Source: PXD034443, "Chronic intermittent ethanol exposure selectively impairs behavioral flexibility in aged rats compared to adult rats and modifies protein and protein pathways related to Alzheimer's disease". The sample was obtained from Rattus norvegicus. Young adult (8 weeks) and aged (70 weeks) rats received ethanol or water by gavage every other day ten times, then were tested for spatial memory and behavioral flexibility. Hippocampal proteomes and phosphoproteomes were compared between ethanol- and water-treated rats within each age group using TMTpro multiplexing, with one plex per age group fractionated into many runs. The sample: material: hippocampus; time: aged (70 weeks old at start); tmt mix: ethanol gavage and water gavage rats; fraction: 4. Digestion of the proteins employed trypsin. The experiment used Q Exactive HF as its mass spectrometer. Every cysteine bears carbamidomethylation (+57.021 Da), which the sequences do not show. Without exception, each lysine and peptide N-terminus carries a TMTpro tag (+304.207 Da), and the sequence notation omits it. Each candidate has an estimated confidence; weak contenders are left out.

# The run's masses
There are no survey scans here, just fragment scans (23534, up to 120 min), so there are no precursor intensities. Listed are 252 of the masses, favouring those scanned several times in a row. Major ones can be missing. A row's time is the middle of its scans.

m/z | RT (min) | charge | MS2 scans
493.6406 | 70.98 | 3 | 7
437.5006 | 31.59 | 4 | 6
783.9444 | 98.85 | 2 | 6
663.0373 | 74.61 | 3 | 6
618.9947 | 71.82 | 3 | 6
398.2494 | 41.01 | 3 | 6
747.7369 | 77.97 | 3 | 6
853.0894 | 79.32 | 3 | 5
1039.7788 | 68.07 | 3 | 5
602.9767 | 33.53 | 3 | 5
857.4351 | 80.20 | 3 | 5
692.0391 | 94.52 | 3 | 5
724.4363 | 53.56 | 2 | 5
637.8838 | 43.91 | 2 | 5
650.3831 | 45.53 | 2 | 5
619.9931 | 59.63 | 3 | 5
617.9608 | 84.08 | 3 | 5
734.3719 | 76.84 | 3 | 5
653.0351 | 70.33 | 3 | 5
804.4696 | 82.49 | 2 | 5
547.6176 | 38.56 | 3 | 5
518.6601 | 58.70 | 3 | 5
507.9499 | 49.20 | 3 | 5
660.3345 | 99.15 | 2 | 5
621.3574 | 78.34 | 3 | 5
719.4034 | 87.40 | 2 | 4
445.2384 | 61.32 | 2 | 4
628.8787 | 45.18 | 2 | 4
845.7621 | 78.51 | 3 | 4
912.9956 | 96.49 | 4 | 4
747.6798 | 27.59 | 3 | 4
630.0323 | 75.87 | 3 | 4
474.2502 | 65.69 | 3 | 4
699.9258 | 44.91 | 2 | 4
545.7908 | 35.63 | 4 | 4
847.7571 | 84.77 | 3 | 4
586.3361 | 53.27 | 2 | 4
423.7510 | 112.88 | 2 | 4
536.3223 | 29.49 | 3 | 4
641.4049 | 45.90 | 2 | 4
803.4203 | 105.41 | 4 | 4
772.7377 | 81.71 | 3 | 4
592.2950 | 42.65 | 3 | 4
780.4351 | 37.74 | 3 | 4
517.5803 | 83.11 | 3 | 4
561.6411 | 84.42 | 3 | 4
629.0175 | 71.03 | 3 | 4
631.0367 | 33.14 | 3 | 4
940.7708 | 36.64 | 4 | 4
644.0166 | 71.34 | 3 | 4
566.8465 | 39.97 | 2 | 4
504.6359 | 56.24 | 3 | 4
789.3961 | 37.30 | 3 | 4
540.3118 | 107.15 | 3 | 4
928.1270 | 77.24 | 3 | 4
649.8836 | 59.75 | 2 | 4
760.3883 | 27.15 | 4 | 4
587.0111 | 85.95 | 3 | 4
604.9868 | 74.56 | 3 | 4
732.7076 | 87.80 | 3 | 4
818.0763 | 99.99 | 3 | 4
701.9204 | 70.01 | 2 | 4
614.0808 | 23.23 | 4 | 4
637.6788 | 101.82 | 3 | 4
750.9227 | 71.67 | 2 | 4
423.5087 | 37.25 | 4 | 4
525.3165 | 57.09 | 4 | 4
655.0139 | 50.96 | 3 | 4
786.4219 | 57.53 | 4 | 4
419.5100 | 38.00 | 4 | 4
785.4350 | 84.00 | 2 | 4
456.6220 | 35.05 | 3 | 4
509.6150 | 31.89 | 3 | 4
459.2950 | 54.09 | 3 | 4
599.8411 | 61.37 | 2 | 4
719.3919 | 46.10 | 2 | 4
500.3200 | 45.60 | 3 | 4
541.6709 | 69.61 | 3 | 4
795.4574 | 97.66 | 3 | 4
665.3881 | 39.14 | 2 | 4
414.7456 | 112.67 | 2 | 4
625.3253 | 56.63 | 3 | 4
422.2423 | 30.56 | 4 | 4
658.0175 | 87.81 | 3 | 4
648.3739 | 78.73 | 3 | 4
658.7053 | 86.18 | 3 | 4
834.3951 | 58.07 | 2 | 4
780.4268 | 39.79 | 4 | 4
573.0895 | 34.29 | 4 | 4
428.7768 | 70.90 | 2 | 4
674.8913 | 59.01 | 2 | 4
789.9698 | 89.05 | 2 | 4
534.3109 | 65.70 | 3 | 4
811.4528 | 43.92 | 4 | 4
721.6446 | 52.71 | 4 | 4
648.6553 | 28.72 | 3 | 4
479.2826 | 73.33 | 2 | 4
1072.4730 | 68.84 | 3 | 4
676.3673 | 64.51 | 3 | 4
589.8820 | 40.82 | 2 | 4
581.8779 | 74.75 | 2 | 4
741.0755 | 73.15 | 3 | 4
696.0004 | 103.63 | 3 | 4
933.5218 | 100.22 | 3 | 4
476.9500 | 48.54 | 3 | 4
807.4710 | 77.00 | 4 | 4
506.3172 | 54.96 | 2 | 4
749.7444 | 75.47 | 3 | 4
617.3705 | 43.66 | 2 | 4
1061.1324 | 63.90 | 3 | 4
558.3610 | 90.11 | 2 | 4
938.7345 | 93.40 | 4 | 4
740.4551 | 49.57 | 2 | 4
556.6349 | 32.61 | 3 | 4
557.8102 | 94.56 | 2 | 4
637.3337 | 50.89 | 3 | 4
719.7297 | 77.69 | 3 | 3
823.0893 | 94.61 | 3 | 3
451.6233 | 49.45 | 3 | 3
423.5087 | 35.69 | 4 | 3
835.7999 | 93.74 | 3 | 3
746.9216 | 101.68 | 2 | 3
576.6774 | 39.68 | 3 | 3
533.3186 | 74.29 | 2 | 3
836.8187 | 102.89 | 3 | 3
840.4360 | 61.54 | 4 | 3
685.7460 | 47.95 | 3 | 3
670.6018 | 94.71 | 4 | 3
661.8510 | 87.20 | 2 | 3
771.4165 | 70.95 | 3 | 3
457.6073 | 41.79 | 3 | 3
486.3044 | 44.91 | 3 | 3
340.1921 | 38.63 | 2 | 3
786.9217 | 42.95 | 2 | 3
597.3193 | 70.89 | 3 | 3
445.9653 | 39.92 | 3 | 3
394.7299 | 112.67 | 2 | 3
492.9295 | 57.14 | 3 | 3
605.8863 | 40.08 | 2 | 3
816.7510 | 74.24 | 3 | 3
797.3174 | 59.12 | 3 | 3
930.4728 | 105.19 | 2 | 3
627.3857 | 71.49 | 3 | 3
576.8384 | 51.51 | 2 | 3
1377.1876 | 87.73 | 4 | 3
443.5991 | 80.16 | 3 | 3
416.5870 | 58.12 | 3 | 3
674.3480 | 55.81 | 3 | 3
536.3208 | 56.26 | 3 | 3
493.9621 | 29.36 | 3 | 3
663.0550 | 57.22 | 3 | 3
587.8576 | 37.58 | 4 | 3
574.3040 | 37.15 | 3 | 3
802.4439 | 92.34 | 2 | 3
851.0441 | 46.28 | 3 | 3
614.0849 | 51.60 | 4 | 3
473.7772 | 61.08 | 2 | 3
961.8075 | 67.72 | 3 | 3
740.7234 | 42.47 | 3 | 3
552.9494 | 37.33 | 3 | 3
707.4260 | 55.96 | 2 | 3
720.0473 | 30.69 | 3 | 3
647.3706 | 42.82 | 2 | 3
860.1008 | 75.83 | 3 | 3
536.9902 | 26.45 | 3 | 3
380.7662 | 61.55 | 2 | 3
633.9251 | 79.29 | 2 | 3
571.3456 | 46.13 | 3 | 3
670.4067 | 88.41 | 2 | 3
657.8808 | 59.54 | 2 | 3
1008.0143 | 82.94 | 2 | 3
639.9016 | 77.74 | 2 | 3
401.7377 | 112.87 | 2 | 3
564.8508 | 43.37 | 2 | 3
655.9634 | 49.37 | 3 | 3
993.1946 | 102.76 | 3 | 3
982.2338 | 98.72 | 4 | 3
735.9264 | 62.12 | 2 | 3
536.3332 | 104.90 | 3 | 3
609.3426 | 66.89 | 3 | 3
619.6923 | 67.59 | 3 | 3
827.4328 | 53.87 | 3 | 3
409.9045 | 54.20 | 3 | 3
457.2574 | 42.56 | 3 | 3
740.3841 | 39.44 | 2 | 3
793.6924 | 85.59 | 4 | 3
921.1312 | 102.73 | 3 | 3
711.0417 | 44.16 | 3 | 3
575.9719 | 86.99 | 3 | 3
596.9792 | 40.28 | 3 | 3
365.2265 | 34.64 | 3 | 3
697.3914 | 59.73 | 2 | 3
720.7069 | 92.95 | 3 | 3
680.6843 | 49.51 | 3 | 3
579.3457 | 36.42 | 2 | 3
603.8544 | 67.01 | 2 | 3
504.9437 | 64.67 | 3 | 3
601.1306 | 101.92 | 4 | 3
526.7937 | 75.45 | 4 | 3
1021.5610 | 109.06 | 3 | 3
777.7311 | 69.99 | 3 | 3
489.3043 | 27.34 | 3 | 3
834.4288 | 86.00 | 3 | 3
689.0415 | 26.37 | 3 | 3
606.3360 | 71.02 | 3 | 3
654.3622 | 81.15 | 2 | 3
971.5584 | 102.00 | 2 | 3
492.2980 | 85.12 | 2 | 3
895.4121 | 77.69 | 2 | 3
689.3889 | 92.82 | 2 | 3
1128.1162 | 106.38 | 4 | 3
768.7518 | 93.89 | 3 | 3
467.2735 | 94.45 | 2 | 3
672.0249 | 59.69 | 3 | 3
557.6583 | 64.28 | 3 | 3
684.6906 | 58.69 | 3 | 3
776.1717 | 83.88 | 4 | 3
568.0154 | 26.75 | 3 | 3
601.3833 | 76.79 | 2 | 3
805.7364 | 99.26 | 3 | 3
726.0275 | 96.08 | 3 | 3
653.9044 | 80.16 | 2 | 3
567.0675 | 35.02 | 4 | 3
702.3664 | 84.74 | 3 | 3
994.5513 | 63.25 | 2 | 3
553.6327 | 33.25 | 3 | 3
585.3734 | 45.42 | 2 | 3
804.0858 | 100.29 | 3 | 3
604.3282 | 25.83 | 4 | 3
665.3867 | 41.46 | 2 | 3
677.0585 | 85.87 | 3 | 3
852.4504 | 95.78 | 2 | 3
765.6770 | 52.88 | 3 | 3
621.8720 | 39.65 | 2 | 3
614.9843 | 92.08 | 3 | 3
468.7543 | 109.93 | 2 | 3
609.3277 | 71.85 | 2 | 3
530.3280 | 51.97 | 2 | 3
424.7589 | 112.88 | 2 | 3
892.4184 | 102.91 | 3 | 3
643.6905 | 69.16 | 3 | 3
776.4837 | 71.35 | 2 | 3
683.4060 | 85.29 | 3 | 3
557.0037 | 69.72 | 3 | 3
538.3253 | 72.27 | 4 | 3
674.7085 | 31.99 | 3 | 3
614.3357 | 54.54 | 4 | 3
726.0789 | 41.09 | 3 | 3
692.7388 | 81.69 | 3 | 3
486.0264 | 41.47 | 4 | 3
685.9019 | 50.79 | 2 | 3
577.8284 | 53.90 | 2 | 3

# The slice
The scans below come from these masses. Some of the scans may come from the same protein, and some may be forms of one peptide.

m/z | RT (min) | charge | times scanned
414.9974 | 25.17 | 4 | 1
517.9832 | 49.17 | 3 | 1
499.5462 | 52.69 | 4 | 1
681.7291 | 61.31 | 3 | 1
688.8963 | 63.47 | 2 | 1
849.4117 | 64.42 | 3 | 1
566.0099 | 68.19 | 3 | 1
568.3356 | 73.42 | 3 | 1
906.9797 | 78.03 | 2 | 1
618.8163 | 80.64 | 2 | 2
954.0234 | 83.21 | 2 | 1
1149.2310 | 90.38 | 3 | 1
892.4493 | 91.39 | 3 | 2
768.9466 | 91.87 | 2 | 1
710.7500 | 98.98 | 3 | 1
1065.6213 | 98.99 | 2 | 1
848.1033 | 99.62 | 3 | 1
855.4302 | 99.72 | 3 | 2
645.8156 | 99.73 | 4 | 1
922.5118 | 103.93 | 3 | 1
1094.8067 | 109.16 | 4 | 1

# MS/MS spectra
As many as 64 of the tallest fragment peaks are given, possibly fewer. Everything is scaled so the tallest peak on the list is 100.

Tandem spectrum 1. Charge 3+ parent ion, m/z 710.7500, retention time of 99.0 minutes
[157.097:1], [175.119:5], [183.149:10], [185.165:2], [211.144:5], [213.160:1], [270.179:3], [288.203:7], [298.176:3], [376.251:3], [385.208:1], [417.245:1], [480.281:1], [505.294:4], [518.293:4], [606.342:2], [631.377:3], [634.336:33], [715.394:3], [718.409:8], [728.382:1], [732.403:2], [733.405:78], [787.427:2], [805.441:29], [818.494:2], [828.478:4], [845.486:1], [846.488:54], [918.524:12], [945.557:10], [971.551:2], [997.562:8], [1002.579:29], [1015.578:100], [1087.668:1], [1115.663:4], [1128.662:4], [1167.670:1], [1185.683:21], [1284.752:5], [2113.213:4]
Proposed peptide: AEEVLVGLPLSSITEIR
Chance of being right: 99%
Source protein: Synaptosomal-associated protein 47 (Snap47, Q6P6S0)
Marked peaks: y1 (175.119); y2 (288.203); y3 (417.245); y4 (518.293); y5 (631.377); y6 (718.409); y7 (805.441); y8 (918.524); y9 (1015.578); y10 (1128.662); y11 (1185.683); y12 (1284.752); b1 (376.251); b2 (505.294); b3 (634.336); b4 (733.405); b5 (846.488); b6 (945.557); b7 (1002.579); b8 (1115.663); y7-H2O (787.427); y9-H2O (997.562); y11-H2O (1167.670); b4-H2O (715.394); b5-H2O (828.478); a3 (606.342); a5 (818.494); a8 (1087.668); internal-VG (157.097); internal-LP-CO (183.149); internal-VL-CO (185.165); internal-LP (211.144); internal-VL (213.160); internal-LVG (270.179); internal-PLS (298.176); internal-PLSS (385.208)

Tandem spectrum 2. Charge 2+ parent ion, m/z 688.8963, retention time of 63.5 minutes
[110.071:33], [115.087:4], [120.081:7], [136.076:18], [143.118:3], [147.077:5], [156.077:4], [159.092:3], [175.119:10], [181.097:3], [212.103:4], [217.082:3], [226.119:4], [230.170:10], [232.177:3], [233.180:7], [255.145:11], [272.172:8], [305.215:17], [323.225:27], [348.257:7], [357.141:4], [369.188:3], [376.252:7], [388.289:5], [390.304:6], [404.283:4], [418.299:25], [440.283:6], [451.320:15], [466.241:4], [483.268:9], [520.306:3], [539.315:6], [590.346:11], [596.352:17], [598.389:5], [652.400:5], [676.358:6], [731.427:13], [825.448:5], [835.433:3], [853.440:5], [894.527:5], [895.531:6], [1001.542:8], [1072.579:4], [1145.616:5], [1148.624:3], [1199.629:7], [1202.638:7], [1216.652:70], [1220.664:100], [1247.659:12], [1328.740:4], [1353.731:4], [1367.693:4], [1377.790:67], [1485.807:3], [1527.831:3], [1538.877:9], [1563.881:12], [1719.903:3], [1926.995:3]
Proposed peptide: AYLEIPNPR
Chance of being right: 99%
Source protein: Citron rho-interacting kinase (Cit, E9PSL7)
Marked peaks: y1 (175.119); y2 (272.172); y4 (483.268); y5 (596.352); y8 (1001.542); b1 (376.252); b2 (539.315); b3 (652.400); b5 (894.527); y2-NH3 (255.145); y3-NH3 (369.188); y4-NH3 (466.241); a1 (348.257); Imm-Y (136.076); intact tag (305.215)

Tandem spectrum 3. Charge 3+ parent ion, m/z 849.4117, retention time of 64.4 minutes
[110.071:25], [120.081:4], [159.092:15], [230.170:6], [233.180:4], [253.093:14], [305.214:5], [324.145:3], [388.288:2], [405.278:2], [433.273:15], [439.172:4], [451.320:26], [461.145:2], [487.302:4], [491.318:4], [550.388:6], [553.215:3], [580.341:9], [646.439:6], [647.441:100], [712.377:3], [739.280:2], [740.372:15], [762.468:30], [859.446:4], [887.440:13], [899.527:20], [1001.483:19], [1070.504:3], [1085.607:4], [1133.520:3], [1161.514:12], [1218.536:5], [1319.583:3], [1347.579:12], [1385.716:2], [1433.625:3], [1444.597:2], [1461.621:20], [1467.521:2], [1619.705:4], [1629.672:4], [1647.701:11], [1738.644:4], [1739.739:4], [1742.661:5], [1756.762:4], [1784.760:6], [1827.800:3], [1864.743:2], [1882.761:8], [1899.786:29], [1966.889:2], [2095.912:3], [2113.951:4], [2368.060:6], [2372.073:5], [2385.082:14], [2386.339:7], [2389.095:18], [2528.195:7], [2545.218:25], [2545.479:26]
Proposed peptide: QFCFNCGENWHDPVK
Chance of being right: 99%
Source protein: RBR-type E3 ubiquitin transferase (Arih1, A0A8I5ZSJ6)
Marked peaks: y1 (451.320); y2 (550.388); y3 (647.441); y4 (762.468); y5 (899.527); y6 (1085.607); y9 (1385.716); y13 (1966.889); y14 (2113.951); b1 (433.273); b2 (580.341); b3 (740.372); b4 (887.440); b5 (1001.483); b6 (1161.514); b7 (1218.536); b8 (1347.579); b9 (1461.621); b10 (1647.701); b11 (1784.760); b12 (1899.786); b14 (2095.912); b9-NH3 (1444.597); b12-NH3 (1882.761); a1 (405.278); a3 (712.377); a4 (859.446); a6 (1133.520); a8 (1319.583); a9 (1433.625); a10 (1619.705); a11 (1756.762); internal-HD (253.093); internal-WH (324.145); internal-WHD (439.172); internal-NCGE (461.145); internal-NWHD (553.215); Imm-H (110.071); Imm-F (120.081); Imm-W (159.092); intact tag (305.214)

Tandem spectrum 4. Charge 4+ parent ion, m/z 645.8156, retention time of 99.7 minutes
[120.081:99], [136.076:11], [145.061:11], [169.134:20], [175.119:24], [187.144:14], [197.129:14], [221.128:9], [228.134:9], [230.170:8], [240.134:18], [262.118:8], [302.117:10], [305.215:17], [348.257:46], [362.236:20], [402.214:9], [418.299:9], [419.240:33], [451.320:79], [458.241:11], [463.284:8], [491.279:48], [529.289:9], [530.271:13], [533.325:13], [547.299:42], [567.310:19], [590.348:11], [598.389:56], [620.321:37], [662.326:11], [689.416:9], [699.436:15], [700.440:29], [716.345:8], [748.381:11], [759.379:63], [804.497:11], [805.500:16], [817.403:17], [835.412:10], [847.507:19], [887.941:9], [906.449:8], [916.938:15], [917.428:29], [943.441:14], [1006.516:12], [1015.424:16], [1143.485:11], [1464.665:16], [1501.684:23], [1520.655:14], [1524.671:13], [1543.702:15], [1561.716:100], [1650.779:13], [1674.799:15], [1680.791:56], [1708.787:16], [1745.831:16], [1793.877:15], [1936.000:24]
Proposed peptide: no peptide assigned

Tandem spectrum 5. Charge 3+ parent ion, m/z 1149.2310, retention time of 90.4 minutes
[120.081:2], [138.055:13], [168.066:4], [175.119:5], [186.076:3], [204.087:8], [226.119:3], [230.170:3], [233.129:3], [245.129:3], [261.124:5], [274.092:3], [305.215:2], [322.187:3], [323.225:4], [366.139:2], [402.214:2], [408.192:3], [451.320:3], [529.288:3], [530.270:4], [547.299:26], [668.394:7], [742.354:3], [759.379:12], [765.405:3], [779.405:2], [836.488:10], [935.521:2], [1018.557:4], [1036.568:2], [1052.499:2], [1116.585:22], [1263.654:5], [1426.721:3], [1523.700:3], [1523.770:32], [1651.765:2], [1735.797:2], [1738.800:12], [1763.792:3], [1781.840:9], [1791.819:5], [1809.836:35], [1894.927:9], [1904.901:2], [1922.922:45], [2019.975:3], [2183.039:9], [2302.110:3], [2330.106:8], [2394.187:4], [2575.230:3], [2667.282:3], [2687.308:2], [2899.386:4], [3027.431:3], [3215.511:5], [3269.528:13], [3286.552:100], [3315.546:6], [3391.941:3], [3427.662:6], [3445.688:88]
Proposed peptide: NSCISGERGEEQSAIPYFPFIPDQPFR
Chance of being right: 99%
Source protein: Galectin (Lgalsl, B4F7A3)
Marked peaks: y1 (175.119); y2 (322.187); y4 (547.299); y6 (759.379); y9 (1116.585); y10 (1263.654); y11 (1426.721); y12 (1523.770); y20 (2394.187); y23 (2667.282); b4 (779.405); b7 (1052.499); b11 (1523.700); b12 (1651.765); b13 (1738.800); b14 (1809.836); b15 (1922.922); b16 (2019.975); b17 (2183.039); b18 (2330.106); b21 (2687.308); b23 (2899.386); b24 (3027.431); y3-NH3 (402.214); y4-H2O (529.288); y4-NH3 (530.270); y6-NH3 (742.354); b14-H2O (1791.819); b15-H2O (1904.901); a14 (1781.840); a15 (1894.927); a18 (2302.110); precursor (3445.688); internal-QP (226.119); internal-PY-CO (233.129); internal-FP (245.129); internal-PY (261.124); internal-PYF (408.192); Imm-F (120.081); intact tag (305.215)

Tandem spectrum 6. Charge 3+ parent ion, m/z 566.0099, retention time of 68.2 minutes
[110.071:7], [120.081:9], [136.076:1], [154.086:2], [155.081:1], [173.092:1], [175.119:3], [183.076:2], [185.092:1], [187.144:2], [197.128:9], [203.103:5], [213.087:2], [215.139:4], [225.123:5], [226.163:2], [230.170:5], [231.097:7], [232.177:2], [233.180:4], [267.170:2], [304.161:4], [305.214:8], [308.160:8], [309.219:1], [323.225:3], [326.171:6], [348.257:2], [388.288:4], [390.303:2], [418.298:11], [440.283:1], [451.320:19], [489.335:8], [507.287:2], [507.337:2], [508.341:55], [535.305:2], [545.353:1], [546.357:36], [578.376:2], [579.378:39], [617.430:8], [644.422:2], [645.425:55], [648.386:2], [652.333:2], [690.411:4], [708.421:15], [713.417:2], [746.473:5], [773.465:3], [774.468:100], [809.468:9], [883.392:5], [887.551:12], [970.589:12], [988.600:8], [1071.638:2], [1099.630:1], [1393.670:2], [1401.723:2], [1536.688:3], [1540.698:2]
Proposed peptide: LAGVELTEAGK
Chance of being right: 99%
Source protein: Uncharacterized protein RGD1565059_predicted (C2h3orf33, A6JVP2)
Marked peaks: y1 (451.320); y1^2 (226.163); y2 (508.341); y3 (579.378); y4 (708.421); y5 (809.468); b1 (418.298); b2 (489.335); b3 (546.357); b4 (645.425); b5 (774.468); b6 (887.551); b7 (988.600); y4-H2O (690.411); b7-H2O (970.589); b8-H2O (1099.630); a1 (390.303); a4 (617.430); a5 (746.473); internal-LT-CO (187.144); internal-LT-H2O (197.128); internal-TE-CO (203.103); internal-TE-H2O (213.087); internal-LT (215.139); internal-TE (231.097); intact tag (305.214)

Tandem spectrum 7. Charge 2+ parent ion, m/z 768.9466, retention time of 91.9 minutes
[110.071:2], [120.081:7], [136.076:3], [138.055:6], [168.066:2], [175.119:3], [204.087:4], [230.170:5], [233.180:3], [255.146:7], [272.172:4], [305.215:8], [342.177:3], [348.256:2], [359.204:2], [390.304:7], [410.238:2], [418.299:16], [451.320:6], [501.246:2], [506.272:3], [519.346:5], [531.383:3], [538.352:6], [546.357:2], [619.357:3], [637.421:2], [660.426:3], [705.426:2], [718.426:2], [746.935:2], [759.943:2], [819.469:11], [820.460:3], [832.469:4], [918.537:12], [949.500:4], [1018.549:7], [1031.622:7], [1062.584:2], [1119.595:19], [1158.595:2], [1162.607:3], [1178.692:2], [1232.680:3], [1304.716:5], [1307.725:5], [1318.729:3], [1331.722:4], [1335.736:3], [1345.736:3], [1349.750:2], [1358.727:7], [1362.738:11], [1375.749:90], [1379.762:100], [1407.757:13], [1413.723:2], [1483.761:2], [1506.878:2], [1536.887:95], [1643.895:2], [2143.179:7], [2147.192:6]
Proposed peptide: ITWNVLFSPR
Chance of being right: 99%
Source protein: BTB/POZ domain-containing protein 17 (Btbd17, A6HKJ0)
Marked peaks: y1 (175.119); y2 (272.172); y3 (359.204); y4 (506.272); y5 (619.357); y6 (718.426); y7 (832.469); y8 (1018.549); y9 (1119.595); b1 (418.299); b2 (519.346); b3 (705.426); b4 (819.469); b5 (918.537); b6 (1031.622); b7 (1178.692); y2-NH3 (255.146); y3-NH3 (342.177); b9-NH3 (1345.736); a1 (390.304); precursor-H2O^2 (759.943); precursor (1536.887); internal-TWNV (501.246); Imm-F (120.081); intact tag (305.215)

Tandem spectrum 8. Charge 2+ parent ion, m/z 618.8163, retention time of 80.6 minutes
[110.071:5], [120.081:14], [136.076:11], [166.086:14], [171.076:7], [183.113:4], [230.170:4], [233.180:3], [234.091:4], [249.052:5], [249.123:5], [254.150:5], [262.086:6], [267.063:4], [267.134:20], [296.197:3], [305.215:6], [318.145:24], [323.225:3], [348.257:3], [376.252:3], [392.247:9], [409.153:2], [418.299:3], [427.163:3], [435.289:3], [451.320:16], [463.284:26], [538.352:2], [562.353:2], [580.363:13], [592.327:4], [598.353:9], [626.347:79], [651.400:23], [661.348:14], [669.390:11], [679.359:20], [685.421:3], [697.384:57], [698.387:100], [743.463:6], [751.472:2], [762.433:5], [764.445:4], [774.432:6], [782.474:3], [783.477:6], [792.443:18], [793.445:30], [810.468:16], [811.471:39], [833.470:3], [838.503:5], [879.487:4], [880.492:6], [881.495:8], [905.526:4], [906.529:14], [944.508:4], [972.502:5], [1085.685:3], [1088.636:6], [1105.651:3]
Proposed peptide: SAYALCTF
Chance of being right: 99%
Source protein: Inosine triphosphate pyrophosphatase (Itpa, D3ZW55)
Marked peaks: y1 (166.086); y2 (267.134); y3 (427.163); b1 (392.247); b2 (463.284); b3 (626.347); b4 (697.384); b5 (810.468); y2-H2O (249.123); y3-H2O (409.153); a2 (435.289); a3 (598.353); a4 (669.390); a5 (782.474); Imm-F (120.081); Imm-Y (136.076); intact tag (305.215)

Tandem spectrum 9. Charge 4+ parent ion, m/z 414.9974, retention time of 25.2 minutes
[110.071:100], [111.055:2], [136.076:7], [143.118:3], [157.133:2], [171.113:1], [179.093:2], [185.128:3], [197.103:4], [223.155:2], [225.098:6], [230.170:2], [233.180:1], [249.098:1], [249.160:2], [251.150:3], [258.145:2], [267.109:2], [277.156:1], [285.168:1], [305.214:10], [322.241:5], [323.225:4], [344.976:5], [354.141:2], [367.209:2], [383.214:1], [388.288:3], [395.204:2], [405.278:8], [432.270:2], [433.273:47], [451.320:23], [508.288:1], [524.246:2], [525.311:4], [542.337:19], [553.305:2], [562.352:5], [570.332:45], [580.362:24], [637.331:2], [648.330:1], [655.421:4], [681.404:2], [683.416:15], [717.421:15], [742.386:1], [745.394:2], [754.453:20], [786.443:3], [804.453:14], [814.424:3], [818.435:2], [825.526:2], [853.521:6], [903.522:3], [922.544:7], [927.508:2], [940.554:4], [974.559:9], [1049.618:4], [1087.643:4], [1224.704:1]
Proposed peptide: QHLAVSHEK
Chance of being right: 99%
Source protein: E3 ubiquitin-protein ligase UBR4 (Ubr4, Q2TL32)
Marked peaks: y1 (451.320); y2 (580.362); y3 (717.421); y4 (804.453); y5 (903.522); y6 (974.559); y7 (1087.643); y8 (1224.704); b1 (433.273); b2 (570.332); b3 (683.416); b4 (754.453); b5 (853.521); b6 (940.554); y2-H2O (562.352); y4-H2O (786.443); b2-NH3 (553.305); b2-NH3^2 (277.156); b6-H2O (922.544); a1 (405.278); a2 (542.337); a3 (655.421); a5 (825.526); internal-AV-CO (143.118); internal-LA-CO (157.133); internal-AV (171.113); internal-LA (185.128); internal-SH-CO (197.103); internal-HL-CO (223.155); internal-SH (225.098); internal-HE-H2O (249.098); internal-HL (251.150); internal-AVS (258.145); internal-HE (267.109); internal-SHE (354.141); internal-AVSH (395.204); Imm-H (110.071); intact tag (305.214)

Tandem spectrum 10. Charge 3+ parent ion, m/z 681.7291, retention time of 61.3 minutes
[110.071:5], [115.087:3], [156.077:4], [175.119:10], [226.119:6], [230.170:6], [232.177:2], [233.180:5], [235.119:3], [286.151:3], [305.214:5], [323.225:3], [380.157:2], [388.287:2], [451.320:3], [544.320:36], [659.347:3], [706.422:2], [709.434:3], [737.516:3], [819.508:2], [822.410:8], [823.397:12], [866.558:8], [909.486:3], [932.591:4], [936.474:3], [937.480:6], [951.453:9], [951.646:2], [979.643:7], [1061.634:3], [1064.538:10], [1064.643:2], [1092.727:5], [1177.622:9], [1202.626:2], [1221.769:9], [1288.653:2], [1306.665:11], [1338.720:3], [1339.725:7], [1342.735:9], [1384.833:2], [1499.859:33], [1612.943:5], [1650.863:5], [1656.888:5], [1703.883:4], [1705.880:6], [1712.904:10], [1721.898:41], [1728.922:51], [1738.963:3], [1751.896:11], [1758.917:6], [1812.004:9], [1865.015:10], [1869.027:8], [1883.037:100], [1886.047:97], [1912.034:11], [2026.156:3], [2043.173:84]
Proposed peptide: KELLEYDLQQR
Chance of being right: 99%
Source protein: E3 ubiquitin-protein ligase UBR4 (Ubr4, Q2TL32)
Marked peaks: y1 (175.119); y4 (544.320); y5 (659.347); y6 (822.410); y7 (951.453); y8 (1064.538); y9 (1177.622); y10 (1306.665); b1 (737.516); b2 (866.558); b3 (979.643); b4 (1092.727); b5 (1221.769); b6 (1384.833); b7 (1499.859); b8 (1612.943); y2-NH3 (286.151); y10-H2O (1288.653); a3 (951.646); precursor (2043.173); intact tag (305.214)

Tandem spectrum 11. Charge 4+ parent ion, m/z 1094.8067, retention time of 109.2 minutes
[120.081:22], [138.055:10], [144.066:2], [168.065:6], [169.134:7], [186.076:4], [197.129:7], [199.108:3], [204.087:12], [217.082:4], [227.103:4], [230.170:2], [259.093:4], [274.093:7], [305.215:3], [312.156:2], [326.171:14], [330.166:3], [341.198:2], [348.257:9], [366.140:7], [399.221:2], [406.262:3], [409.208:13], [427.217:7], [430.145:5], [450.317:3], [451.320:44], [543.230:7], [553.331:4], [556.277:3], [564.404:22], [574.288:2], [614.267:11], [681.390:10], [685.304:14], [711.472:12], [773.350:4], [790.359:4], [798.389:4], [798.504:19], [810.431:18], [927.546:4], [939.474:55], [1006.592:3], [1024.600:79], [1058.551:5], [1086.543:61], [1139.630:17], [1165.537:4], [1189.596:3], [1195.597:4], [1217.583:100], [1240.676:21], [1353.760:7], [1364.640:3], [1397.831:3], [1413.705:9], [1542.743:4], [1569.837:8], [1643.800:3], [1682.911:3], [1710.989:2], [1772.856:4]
Proposed peptide: TFQEEFMPVETFSEFLDAAGLLSEITDPESFLK
Chance of being right: 99%
Source protein: E3 ubiquitin-protein ligase UBR4 (Ubr4, Q2TL32)
Marked peaks: y1 (451.320); y2 (564.404); y3 (711.472); y4 (798.504); y5 (927.546); y6 (1024.600); y7 (1139.630); y8 (1240.676); y9 (1353.760); y11 (1569.837); y12 (1682.911); b1 (406.262); b2 (553.331); b3 (681.390); b4 (810.431); b5 (939.474); b6 (1086.543); b7 (1217.583); b9 (1413.705); b10 (1542.743); b11 (1643.800); y6-H2O (1006.592); b12-H2O (1772.856); a6 (1058.551); a7 (1189.596); internal-PV-CO (169.134); internal-PV (197.129); internal-PE-CO (199.108); internal-SE (217.082); internal-PE (227.103); internal-EE (259.093); internal-VET-H2O (312.156); internal-PVE (326.171); internal-VET (330.166); internal-PVET (427.217); internal-PVETF (574.288); Imm-F (120.081); intact tag (305.215)

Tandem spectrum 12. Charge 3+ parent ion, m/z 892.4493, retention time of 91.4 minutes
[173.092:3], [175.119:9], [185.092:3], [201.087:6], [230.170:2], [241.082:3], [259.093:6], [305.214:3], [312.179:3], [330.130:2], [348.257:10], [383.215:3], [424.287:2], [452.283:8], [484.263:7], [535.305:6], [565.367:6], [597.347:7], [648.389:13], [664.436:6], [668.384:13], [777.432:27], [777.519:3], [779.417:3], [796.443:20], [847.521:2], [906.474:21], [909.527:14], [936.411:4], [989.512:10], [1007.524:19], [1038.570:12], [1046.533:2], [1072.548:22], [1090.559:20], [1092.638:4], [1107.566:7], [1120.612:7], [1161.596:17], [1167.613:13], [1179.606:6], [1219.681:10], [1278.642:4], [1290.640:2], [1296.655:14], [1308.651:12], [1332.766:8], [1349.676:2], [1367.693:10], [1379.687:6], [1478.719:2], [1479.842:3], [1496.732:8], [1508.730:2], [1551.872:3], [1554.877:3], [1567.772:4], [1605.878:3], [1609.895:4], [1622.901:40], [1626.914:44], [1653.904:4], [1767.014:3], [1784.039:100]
Proposed peptide: TELEETTAEAEEEIQALTAHR
Chance of being right: 99%
Source protein: Citron rho-interacting kinase (Cit, E9PSL7)
Marked peaks: y1 (175.119); y2 (312.179); y3 (383.215); y4 (484.263); y5 (597.347); y6 (668.384); y7 (796.443); y8 (909.527); y9 (1038.570); y10 (1167.613); y11 (1296.655); y12 (1367.693); y13 (1496.732); y14 (1567.772); b2 (535.305); b3 (648.389); b4 (777.432); b5 (906.474); b6 (1007.524); b8 (1179.606); b9 (1308.651); b10 (1379.687); b11 (1508.730); y7-NH3 (779.417); y11-H2O (1278.642); y12-H2O (1349.676); y13-H2O (1478.719); b6-H2O (989.512); b7-H2O (1090.559); b8-H2O (1161.596); b9-H2O (1290.640); internal-TA (173.092); internal-AE (201.087); internal-EE-H2O (241.082); internal-EE (259.093); internal-EAE (330.130); intact tag (305.214)

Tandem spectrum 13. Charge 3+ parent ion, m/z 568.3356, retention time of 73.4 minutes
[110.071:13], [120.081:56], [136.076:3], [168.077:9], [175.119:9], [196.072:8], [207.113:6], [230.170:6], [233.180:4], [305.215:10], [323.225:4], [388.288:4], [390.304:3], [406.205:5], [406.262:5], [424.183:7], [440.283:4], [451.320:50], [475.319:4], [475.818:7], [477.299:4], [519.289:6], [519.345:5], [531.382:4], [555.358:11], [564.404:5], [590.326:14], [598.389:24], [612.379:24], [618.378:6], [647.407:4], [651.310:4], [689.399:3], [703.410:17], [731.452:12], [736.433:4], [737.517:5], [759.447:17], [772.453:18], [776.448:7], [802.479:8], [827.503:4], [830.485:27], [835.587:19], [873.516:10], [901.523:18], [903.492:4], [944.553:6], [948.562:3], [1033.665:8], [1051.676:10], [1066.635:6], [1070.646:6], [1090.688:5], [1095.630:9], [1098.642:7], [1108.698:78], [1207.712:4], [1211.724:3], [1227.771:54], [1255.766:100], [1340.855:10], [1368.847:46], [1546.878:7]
Proposed peptide: LHGFAAVLAIGSSR
Chance of being right: 99%
Source protein: E3 ubiquitin-protein ligase UBR4 (Ubr4, Q2TL32)
Marked peaks: y1 (175.119); y4 (406.205); y5 (519.289); y6 (590.326); y7 (703.410); y8 (802.479); y9 (873.516); y10 (944.553); b2 (555.358); b3 (612.379); b4 (759.447); b5 (830.485); b6 (901.523); a1 (390.304); a4 (731.452); Imm-H (110.071); Imm-F (120.081); intact tag (305.215)
Likely interfering peptide: KVNTGFLMSSFK/4 at m/z 568.59, with y1 (451.320); y2 (598.389); y4 (772.453); y5 (903.492); b4 (1051.676); b5 (1108.698); b6 (1255.766); b7 (1368.847)

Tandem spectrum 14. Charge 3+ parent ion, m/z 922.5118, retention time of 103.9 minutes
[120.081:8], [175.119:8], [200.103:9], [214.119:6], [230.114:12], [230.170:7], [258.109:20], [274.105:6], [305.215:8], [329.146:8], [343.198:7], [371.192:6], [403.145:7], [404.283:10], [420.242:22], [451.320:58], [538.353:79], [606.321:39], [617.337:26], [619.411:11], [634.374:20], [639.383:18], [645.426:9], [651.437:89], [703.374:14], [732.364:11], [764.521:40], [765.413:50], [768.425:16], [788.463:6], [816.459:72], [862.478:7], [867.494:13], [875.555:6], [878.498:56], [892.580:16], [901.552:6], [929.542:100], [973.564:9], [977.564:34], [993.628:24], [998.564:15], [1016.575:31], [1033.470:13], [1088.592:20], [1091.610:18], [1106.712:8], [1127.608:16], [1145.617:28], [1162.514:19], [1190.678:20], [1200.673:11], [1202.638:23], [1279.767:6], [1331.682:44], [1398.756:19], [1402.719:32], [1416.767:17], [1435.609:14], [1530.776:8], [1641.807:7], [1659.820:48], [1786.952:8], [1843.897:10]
Proposed peptide: DWPLLSEGEAQELTQILSK
Chance of being right: 99%
Source protein: Synaptosomal-associated protein 47 (Snap47, Q6P6S0)
Marked peaks: y1 (451.320); y2 (538.353); y3 (651.437); y4 (764.521); y5 (892.580); y6 (993.628); y7 (1106.712); b1 (420.242); b2 (606.321); b3 (703.374); b4 (816.459); b5 (929.542); b6 (1016.575); b7 (1145.617); b8 (1202.638); b9 (1331.682); b10 (1402.719); b11 (1530.776); b12 (1659.820); y5-NH3 (875.555); b6-H2O (998.564); b7-H2O (1127.608); b12-H2O (1641.807); a4 (788.463); a5 (901.552); internal-AQ (200.103); internal-TQ (230.114); internal-QE (258.109); internal-SEG (274.105); internal-EAQ (329.146); internal-LTQ (343.198); internal-QEL (371.192); internal-SEGE (403.145); intact tag (305.215)

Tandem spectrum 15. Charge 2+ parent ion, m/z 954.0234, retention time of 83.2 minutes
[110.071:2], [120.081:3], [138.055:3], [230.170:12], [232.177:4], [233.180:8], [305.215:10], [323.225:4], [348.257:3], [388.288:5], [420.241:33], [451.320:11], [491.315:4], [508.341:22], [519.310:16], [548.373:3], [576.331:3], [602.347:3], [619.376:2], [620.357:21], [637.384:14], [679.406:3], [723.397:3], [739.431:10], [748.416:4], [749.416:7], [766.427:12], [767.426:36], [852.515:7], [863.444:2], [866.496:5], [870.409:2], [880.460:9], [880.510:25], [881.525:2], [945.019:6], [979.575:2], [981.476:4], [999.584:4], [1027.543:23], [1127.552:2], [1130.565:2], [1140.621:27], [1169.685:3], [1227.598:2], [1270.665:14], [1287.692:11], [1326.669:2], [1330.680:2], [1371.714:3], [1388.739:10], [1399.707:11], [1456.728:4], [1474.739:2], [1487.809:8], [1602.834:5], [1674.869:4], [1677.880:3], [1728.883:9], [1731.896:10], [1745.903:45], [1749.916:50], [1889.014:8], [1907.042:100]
Proposed peptide: DVTFLFNEEGK
Chance of being right: 99%
Source protein: E3 ubiquitin-protein ligase UBR4 (Ubr4, Q2TL32)
Marked peaks: y1 (451.320); y2 (508.341); y3 (637.384); y4 (766.427); y6 (1027.543); y7 (1140.621); y8 (1287.692); y9 (1388.739); y10 (1487.809); b1 (420.241); b2 (519.310); b3 (620.357); b4 (767.426); b5 (880.510); b8 (1270.665); b9 (1399.707); b10 (1456.728); y3-H2O (619.376); y4-H2O (748.416); y5-NH3 (863.444); y9-NH3 (1371.714); b3-H2O (602.347); b4-H2O (749.416); a2 (491.315); a4 (739.431); a5 (852.515); precursor-H2O^2 (945.019); precursor (1907.042); Imm-F (120.081); intact tag (305.215)

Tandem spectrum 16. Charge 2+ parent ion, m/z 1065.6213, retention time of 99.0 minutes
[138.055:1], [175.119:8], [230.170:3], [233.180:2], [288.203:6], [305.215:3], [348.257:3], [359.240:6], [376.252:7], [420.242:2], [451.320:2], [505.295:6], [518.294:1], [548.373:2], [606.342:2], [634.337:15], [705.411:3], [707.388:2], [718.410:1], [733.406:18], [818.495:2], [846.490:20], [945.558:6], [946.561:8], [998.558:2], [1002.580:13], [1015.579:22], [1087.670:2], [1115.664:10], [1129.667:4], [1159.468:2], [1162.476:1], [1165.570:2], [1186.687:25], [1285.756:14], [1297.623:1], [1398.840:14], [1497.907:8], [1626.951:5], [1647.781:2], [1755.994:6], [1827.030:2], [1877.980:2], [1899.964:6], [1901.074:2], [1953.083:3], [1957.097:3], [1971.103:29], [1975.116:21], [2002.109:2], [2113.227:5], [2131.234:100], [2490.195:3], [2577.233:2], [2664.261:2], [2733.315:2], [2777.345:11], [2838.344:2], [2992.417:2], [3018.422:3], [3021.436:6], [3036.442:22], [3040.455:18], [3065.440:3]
Same neutral mass as scan 1, in a different charge state and at about the same time. Shared peaks include scan 1's b6, b7, b8, y1, y2, y4, y6 and y9.
Proposed peptide: AEEVLVGLPLSSITEIR
Chance of being right: 99%
Source protein: Synaptosomal-associated protein 47 (Snap47, Q6P6S0)
Marked peaks: y1 (175.119); y2 (288.203); y4 (518.294); y6 (718.410); y9 (1015.579); b1 (376.252); b2 (505.295); b3 (634.337); b4 (733.406); b5 (846.490); b6 (945.558); b7 (1002.580); b8 (1115.664); y9-NH3 (998.558); a1 (348.257); a3 (606.342); a4 (705.411); a5 (818.495); a8 (1087.670); intact tag (305.215)

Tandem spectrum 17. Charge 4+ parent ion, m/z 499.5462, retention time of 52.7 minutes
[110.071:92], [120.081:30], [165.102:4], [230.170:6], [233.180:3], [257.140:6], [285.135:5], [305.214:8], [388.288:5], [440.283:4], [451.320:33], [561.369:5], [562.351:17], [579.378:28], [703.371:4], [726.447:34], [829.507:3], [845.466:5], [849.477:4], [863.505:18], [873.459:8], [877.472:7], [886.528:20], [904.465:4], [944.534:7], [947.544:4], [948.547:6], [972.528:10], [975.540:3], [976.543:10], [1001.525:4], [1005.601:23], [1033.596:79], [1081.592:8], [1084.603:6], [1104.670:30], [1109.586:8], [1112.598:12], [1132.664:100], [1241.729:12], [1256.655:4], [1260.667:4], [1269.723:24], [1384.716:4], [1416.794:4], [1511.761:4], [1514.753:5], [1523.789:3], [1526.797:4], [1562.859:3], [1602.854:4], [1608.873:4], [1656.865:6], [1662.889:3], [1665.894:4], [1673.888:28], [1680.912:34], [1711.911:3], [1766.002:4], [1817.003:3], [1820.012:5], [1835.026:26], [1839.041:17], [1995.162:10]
Proposed peptide: ELSTQRLHFQK
Chance of being right: 80%
Competing matches: anything else (20%)
Source protein: Family with sequence similarity 186, member B (Fam186b, D4ADP4), if the peptide is right
Marked peaks: y1 (451.320); y2 (579.378); y3 (726.447); y4 (863.505); b7 (1132.664); b8 (1269.723); b9 (1416.794); y2-H2O (561.369); y2-NH3 (562.351); b5-H2O (845.466); a7 (1104.670); a8 (1241.729); precursor (1995.162); internal-HF-CO (257.140); internal-HF (285.135); Imm-H (110.071); Imm-F (120.081); intact tag (305.214)

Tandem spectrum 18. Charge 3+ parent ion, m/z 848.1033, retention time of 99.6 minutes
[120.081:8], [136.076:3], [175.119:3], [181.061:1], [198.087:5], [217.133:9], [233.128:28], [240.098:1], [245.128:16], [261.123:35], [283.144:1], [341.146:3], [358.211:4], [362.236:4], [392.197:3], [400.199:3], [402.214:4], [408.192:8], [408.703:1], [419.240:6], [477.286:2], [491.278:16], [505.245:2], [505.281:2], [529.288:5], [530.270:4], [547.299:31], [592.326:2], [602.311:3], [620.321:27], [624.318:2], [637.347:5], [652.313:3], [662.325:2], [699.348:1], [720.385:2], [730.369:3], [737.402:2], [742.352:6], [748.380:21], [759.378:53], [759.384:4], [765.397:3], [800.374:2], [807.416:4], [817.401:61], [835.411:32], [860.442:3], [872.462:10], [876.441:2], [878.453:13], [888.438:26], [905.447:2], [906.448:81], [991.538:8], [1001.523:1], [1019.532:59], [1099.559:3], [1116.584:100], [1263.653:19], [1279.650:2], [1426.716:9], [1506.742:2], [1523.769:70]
Relative to scan 5, this peptide measures about 903.38 Da lighter. Shared peaks include scan 5's y1, y4, y6 and y10. Shifted by that mass: scan 5's b11 to 620.321 (b3 here), b12 to 748.380 (b4 here), b13 to 835.411 (b5 here), b14 to 906.448 (b6 here), b15 to 1019.532 (b7 here).
Proposed peptide: GEEQSAIPYFPFIPDQPFR
Chance of being right: 99%
Source protein: Galectin (Lgalsl, B4F7A3)
Marked peaks: y1 (175.119); y3 (419.240); y4 (547.299); y5 (662.325); y6 (759.378); y7 (872.462); y10 (1263.653); b1 (362.236); b2 (491.278); b3 (620.321); b4 (748.380); b5 (835.411); b6 (906.448); b7 (1019.532); b8 (1116.584); b9 (1279.650); b10 (1426.716); b11 (1523.769); y3-NH3 (402.214); y4-H2O (529.288); y4-NH3 (530.270); y6-NH3 (742.352); b3-H2O (602.311); b4-H2O (730.369); b5-H2O (817.401); b6-H2O (888.438); b7-H2O (1001.523); b8-NH3 (1099.559); b11-NH3 (1506.742); a3 (592.326); a4 (720.385); a5 (807.416); a6 (878.453); a7 (991.538); internal-FP-CO (217.133); internal-PY-CO (233.128); internal-FP (245.128); internal-PY (261.123); internal-PDQ (341.146); internal-PFI (358.211); internal-FPF (392.197); internal-PYF (408.192); internal-PYFP (505.245); internal-FPFI (505.281); internal-PYFPF (652.313); internal-PYFPFI (765.397); Imm-F (120.081); Imm-Y (136.076)

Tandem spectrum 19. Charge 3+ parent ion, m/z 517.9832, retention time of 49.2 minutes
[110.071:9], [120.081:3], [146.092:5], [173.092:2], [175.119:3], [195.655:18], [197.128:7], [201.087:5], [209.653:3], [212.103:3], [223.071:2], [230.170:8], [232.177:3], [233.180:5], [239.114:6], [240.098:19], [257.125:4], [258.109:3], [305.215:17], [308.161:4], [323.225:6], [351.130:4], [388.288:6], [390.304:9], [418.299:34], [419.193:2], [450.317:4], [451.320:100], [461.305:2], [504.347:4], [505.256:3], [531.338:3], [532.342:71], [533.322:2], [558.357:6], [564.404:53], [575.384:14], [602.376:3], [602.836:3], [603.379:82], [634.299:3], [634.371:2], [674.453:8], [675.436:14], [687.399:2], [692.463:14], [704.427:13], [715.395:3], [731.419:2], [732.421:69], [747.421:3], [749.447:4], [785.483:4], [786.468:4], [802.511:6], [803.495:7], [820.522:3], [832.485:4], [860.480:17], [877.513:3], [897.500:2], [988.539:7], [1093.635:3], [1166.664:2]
Proposed peptide: INAEQQLK
Chance of being right: 99%
Source protein: Citron rho-interacting kinase (Cit, E9PSL7)
Marked peaks: y1 (451.320); y2 (564.404); y3 (692.463); y4 (820.522); b1 (418.299); b2 (532.342); b3 (603.379); b4 (732.421); b5 (860.480); b6 (988.539); y3-H2O (674.453); y3-NH3 (675.436); y4-H2O (802.511); y4-NH3 (803.495); b4-NH3 (715.395); a1 (390.304); a2 (504.347); a3 (575.384); a4 (704.427); a5 (832.485); internal-AE-CO (173.092); internal-AE (201.087); internal-EQ-H2O (240.098); internal-QQ (257.125); internal-EQ (258.109); intact tag (305.215)

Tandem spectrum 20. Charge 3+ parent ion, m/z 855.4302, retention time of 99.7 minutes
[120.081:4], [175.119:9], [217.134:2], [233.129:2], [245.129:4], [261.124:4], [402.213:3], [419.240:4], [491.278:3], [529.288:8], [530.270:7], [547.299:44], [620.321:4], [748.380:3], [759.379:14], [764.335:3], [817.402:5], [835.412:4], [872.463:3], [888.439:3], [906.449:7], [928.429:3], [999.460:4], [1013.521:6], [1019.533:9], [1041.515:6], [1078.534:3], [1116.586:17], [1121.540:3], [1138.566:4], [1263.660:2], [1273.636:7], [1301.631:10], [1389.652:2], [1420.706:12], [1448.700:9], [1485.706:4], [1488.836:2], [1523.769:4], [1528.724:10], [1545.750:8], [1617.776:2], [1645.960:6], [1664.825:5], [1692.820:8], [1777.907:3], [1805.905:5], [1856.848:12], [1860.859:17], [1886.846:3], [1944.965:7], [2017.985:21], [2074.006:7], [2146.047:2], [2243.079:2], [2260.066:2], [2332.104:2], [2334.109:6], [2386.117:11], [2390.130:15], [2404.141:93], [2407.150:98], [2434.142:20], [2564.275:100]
Proposed peptide: no confident match

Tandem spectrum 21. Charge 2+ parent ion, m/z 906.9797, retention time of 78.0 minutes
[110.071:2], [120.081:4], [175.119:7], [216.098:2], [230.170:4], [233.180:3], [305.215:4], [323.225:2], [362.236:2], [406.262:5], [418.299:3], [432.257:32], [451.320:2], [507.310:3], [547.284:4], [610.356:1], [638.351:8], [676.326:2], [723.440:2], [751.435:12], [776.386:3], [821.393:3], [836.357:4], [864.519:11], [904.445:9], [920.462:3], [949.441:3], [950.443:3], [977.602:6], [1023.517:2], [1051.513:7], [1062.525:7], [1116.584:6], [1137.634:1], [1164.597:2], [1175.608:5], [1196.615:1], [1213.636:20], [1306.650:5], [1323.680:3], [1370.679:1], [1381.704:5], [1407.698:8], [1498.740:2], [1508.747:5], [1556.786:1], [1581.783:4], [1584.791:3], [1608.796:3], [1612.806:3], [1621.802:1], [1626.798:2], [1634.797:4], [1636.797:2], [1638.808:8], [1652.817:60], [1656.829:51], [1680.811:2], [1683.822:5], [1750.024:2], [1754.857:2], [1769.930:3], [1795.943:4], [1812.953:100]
Proposed peptide: TTMILLCEDGSLR
Chance of being right: 99%
Source protein: E3 ubiquitin-protein ligase UBR4 (Ubr4, Q2TL32)
Marked peaks: y1 (175.119); y4 (432.257); y5 (547.284); y6 (676.326); y7 (836.357); y8 (949.441); y9 (1062.525); y10 (1175.608); y11 (1306.650); y12 (1407.698); b1 (406.262); b2 (507.310); b3 (638.351); b4 (751.435); b5 (864.519); b6 (977.602); b7 (1137.634); b9 (1381.704); a3 (610.356); a4 (723.440); precursor (1812.953); intact tag (305.215); y8 isotope (950.443)

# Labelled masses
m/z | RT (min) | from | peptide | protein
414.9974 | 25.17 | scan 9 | QHLAVSHEK | Ubr4
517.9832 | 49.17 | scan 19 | INAEQQLK | Cit
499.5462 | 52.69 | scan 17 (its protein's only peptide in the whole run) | ELSTQRLHFQK (uncertain) | Fam186b, if the peptide is right (rests on one peptide)
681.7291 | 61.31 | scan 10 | KELLEYDLQQR | Ubr4
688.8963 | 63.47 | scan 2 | AYLEIPNPR | Cit
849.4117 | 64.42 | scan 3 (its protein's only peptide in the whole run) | QFCFNCGENWHDPVK | Arih1 (rests on one peptide)
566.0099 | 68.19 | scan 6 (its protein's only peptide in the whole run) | LAGVELTEAGK | C2h3orf33 (rests on one peptide)
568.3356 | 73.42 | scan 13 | LHGFAAVLAIGSSR | Ubr4
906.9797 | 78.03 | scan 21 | TTMILLCEDGSLR | Ubr4
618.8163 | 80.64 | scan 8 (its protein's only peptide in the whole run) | SAYALCTF | Itpa (rests on one peptide)
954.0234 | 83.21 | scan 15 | DVTFLFNEEGK | Ubr4
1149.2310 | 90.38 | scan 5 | NSCISGERGEEQSAIPYFPFIPDQPFR | Lgalsl
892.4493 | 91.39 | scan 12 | TELEETTAEAEEEIQALTAHR | Cit
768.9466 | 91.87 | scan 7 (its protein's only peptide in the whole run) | ITWNVLFSPR | Btbd17 (rests on one peptide)
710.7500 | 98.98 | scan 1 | AEEVLVGLPLSSITEIR | Snap47
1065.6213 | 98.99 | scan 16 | AEEVLVGLPLSSITEIR | Snap47
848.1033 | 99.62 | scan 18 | GEEQSAIPYFPFIPDQPFR | Lgalsl
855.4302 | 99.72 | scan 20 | unlabelled | -
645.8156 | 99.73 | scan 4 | unlabelled | -
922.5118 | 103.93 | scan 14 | DWPLLSEGEAQELTQILSK | Snap47
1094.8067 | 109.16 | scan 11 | TFQEEFMPVETFSEFLDAAGLLSEITDPESFLK | Ubr4

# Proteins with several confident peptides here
- Scans 1, 14 and 16: 2 peptides of Synaptosomal-associated protein 47 (Snap47, Q6P6S0). These scans cover residues 41-57 and 357-375 of its 419 residues.
- Scans 2, 12 and 19: 3 peptides of Citron rho-interacting kinase (Cit, E9PSL7). These scans cover residues 629-636, 950-970 and 1890-1898 of its 2055 residues.
- Scans 5 and 18: 2 peptides of Galectin (Lgalsl, B4F7A3). These scans cover residues 271-297 of its 344 residues.
- Scans 9, 10, 11, 13, 15 and 21: 6 peptides of E3 ubiquitin-protein ligase UBR4 (Ubr4, Q2TL32). These scans cover residues 1196-1209, 1910-1918, 2048-2058, 2228-2240, 3837-3847 and 5155-5187 of its 5194 residues.